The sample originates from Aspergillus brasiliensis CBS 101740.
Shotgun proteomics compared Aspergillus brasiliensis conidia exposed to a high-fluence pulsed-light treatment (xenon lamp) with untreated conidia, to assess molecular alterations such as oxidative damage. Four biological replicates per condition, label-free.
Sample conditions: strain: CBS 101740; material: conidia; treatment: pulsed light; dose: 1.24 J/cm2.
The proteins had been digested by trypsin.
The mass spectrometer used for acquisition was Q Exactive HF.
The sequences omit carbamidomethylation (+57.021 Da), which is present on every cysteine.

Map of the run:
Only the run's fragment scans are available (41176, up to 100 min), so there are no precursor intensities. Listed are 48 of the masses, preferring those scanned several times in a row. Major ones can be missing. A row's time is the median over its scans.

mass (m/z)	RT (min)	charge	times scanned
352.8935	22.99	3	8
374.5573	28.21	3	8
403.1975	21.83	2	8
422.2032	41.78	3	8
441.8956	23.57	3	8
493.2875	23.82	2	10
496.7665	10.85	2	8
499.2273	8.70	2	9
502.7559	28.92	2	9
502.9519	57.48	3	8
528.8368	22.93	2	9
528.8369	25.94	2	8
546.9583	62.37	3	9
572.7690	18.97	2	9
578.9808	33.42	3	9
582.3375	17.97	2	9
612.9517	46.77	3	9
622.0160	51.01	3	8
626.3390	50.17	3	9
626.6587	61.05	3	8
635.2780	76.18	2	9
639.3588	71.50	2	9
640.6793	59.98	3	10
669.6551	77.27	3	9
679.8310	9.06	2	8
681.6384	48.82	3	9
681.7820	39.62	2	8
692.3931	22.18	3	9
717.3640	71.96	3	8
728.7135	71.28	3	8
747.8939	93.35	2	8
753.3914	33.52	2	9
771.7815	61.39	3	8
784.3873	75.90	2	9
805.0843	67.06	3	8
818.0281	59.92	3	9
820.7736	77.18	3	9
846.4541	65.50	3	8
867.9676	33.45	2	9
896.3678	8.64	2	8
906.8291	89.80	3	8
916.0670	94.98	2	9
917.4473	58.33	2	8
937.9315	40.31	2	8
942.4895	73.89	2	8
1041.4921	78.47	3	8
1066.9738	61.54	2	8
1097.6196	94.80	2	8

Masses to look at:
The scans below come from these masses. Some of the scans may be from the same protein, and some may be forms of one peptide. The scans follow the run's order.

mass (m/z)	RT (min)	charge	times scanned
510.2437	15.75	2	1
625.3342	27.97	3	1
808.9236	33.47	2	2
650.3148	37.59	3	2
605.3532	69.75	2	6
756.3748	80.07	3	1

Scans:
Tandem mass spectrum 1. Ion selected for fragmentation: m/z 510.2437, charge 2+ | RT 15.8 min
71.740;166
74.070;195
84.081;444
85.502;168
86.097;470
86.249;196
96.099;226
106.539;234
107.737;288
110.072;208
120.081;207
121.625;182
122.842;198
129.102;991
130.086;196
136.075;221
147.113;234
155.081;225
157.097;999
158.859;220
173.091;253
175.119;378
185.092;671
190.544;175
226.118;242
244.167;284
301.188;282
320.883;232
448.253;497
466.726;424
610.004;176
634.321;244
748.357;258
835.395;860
Candidates, best first:
1. SPSNADFGPK (0.99)
Source protein: Uncharacterized protein (ASPBRDRAFT_141046, A0A1L9V0J0)
Explained peaks: [(84.081, "immonium K-NH3"), (120.081, "immonium F"), (129.102, "y1-H2O"), (130.086, "y1-NH3"), (147.113, "y1"), (155.081, "internal GP"), (157.097, "a2"), (185.092, "b2"), (244.167, "y2"), (301.188, "y3"), (448.253, "y4"), (466.726, "y9 2+"), (634.321, "y6"), (748.357, "y7"), (835.395, "y8")]

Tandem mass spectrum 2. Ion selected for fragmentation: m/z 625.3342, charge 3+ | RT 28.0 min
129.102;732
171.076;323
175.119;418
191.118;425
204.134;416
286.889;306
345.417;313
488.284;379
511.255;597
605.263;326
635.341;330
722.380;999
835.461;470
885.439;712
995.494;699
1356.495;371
Candidates, best first:
1. EKVREENPGISFGQVGK (0.90)
Source protein: Non-histone chromosomal protein 6 (ASPBRDRAFT_38469, A0A1L9UWR8)
Explained peaks: [(129.102, "y1-H2O"), (204.134, "y2"), (488.284, "y5"), (511.255, "b9-H2O 2+"), (635.341, "y6"), (722.380, "y7"), (835.461, "y8"), (885.439, "b7")]

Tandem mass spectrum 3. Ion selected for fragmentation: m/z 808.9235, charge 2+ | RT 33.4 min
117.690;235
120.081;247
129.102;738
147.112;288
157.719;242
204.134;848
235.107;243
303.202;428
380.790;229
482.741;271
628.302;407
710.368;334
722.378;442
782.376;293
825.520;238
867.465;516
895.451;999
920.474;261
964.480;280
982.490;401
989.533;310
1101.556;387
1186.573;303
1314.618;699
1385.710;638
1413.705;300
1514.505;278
Relative to scan 2, this peptide measures about 257.15 Da lighter. Recurring here: that scan's y2 and y7. Shifted by that mass: that scan's b7 to 628.302 (b5 here).
Candidates, best first:
1. VREENPGISFGQVGK (0.99)
Source protein: Non-histone chromosomal protein 6 (ASPBRDRAFT_38469, A0A1L9UWR8)
Explained peaks: [(120.081, "immonium F"), (129.102, "y1-H2O"), (147.112, "y1"), (204.134, "y2"), (235.107, "internal SF"), (303.202, "y3"), (482.741, "b9-H2O 2+"), (628.302, "b5"), (722.378, "y7"), (782.376, "b7"), (867.465, "a8"), (895.451, "b8"), (964.480, "b9-H2O"), (982.490, "b9"), (989.533, "y10"), (1186.573, "b11"), (1314.618, "b12"), (1385.710, "a13"), (1413.705, "b13")]

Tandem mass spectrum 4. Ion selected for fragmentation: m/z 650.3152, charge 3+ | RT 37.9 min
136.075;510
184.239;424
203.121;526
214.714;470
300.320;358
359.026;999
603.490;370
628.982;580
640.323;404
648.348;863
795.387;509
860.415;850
Candidates, best first:
1. RGLSAYM[Oxidation]FFANENREK (0.60)
2. something unlisted (0.40)
Source protein: Non-histone chromosomal protein 6 (ASPBRDRAFT_38469, A0A1L9UWR8), if the peptide is right
Explained peaks: [(136.075, "immonium Y"), (628.982, "precursor-CH4SO 3+"), (648.348, "b6"), (795.387, "b7"), (860.415, "y7")]

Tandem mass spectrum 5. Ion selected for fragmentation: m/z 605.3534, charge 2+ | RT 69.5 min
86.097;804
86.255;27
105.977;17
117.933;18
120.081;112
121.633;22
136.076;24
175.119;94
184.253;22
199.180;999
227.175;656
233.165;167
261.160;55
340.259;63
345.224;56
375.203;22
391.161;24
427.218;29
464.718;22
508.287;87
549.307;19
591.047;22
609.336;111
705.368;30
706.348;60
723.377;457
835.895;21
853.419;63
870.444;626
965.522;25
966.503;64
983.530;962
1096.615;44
Candidates, best first:
1. LIIFNTYGIR (0.99)
Source protein: Calcineurin-like phosphoesterase domain-containing protein (ASPBRDRAFT_156939, A0A1L9UF18)
Explained peaks: [(86.097, "immonium L/I"), (120.081, "immonium F"), (136.076, "immonium Y"), (175.119, "y1"), (199.180, "a2"), (227.175, "b2"), (233.165, "internal IF-CO"), (261.160, "internal IF"), (340.259, "b3"), (345.224, "y3"), (375.203, "internal IFN"), (508.287, "y4"), (609.336, "y5"), (705.368, "y6-H2O"), (706.348, "y6-NH3"), (723.377, "y6"), (853.419, "y7-NH3"), (870.444, "y7"), (965.522, "y8-H2O"), (966.503, "y8-NH3"), (983.530, "y8"), (1096.615, "y9")]

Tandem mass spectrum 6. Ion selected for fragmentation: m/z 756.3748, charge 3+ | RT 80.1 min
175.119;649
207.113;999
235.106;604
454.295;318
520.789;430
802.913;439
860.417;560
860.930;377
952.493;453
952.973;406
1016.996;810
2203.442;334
Candidates, best first:
1. SFEALDSWRDEFLIQASPR (0.90)
Source protein: Ras-related protein Rab7 (ASPBRDRAFT_133696, A0A1L9U945)
Explained peaks: [(175.119, "y1"), (207.113, "a2"), (235.106, "b2"), (802.913, "y13 2+"), (860.417, "y14 2+"), (952.493, "y16 2+"), (1016.996, "y17 2+")]

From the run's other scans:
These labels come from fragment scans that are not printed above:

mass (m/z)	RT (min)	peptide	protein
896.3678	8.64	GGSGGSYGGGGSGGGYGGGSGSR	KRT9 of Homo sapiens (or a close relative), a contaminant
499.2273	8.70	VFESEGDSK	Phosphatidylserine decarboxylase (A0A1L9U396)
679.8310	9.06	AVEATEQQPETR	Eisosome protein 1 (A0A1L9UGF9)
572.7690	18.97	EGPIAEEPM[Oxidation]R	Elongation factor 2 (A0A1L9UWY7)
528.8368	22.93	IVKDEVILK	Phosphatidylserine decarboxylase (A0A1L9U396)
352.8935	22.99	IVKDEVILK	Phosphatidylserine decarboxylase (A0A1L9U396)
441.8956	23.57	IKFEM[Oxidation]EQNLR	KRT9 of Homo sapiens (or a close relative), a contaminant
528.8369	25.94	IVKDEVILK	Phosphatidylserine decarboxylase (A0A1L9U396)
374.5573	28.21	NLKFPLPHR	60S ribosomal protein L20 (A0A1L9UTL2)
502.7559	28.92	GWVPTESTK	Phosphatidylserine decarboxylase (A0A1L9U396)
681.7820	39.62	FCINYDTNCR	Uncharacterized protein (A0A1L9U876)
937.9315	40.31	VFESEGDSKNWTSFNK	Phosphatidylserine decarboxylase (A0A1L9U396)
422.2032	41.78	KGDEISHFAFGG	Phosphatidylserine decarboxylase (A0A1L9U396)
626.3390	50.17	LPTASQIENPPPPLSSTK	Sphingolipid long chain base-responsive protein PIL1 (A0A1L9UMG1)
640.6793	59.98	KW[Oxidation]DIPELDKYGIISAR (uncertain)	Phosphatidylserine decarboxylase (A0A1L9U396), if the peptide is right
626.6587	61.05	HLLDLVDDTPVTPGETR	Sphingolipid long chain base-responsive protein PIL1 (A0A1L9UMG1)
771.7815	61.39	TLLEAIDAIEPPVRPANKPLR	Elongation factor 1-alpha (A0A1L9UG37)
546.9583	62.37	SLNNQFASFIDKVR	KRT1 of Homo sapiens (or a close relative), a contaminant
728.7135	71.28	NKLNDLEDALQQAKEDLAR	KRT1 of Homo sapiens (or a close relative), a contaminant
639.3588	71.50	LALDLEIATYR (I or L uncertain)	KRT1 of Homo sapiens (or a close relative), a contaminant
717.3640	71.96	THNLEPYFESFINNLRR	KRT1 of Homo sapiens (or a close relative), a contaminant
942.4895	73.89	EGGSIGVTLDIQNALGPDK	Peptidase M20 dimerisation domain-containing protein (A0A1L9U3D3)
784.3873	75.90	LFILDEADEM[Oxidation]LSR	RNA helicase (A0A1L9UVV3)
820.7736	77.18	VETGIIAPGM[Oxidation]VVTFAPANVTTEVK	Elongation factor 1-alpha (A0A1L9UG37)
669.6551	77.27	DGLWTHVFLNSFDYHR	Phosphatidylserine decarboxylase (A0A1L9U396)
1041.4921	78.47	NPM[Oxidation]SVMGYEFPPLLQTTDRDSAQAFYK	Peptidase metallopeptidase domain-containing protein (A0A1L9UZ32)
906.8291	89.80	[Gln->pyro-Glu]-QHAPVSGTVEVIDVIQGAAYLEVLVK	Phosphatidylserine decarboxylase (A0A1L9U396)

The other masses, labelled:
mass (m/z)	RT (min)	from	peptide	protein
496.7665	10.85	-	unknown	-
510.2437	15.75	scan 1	SPSNADFGPK	Uncharacterized protein (A0A1L9V0J0)
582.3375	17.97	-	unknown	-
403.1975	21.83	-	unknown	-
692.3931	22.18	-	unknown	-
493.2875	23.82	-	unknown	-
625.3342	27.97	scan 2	EKVREENPGISFGQVGK	Non-histone chromosomal protein 6 (A0A1L9UWR8)
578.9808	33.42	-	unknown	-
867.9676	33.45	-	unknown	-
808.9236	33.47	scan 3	VREENPGISFGQVGK	Non-histone chromosomal protein 6 (A0A1L9UWR8)
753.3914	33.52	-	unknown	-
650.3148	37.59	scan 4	RGLSAYM[Oxidation]FFANENREK (uncertain)	Non-histone chromosomal protein 6 (A0A1L9UWR8), if the peptide is right
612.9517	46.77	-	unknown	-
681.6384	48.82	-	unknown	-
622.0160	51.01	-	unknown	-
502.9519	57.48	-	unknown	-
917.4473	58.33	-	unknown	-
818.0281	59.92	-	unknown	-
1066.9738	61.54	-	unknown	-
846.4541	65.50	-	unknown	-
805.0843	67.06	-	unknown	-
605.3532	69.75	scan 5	LIIFNTYGIR	Calcineurin-like phosphoesterase domain-containing protein (A0A1L9UF18)
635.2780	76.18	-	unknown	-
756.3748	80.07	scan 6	SFEALDSWRDEFLIQASPR	Ras-related protein Rab7 (A0A1L9U945)
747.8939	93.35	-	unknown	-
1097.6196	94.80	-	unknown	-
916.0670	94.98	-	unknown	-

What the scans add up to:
- Scans 2 and 3: 2 peptides of Non-histone chromosomal protein 6 (ASPBRDRAFT_38469, A0A1L9UWR8). These scans cover residues 41-57 of its 103 residues. Scan 4 may belong here too.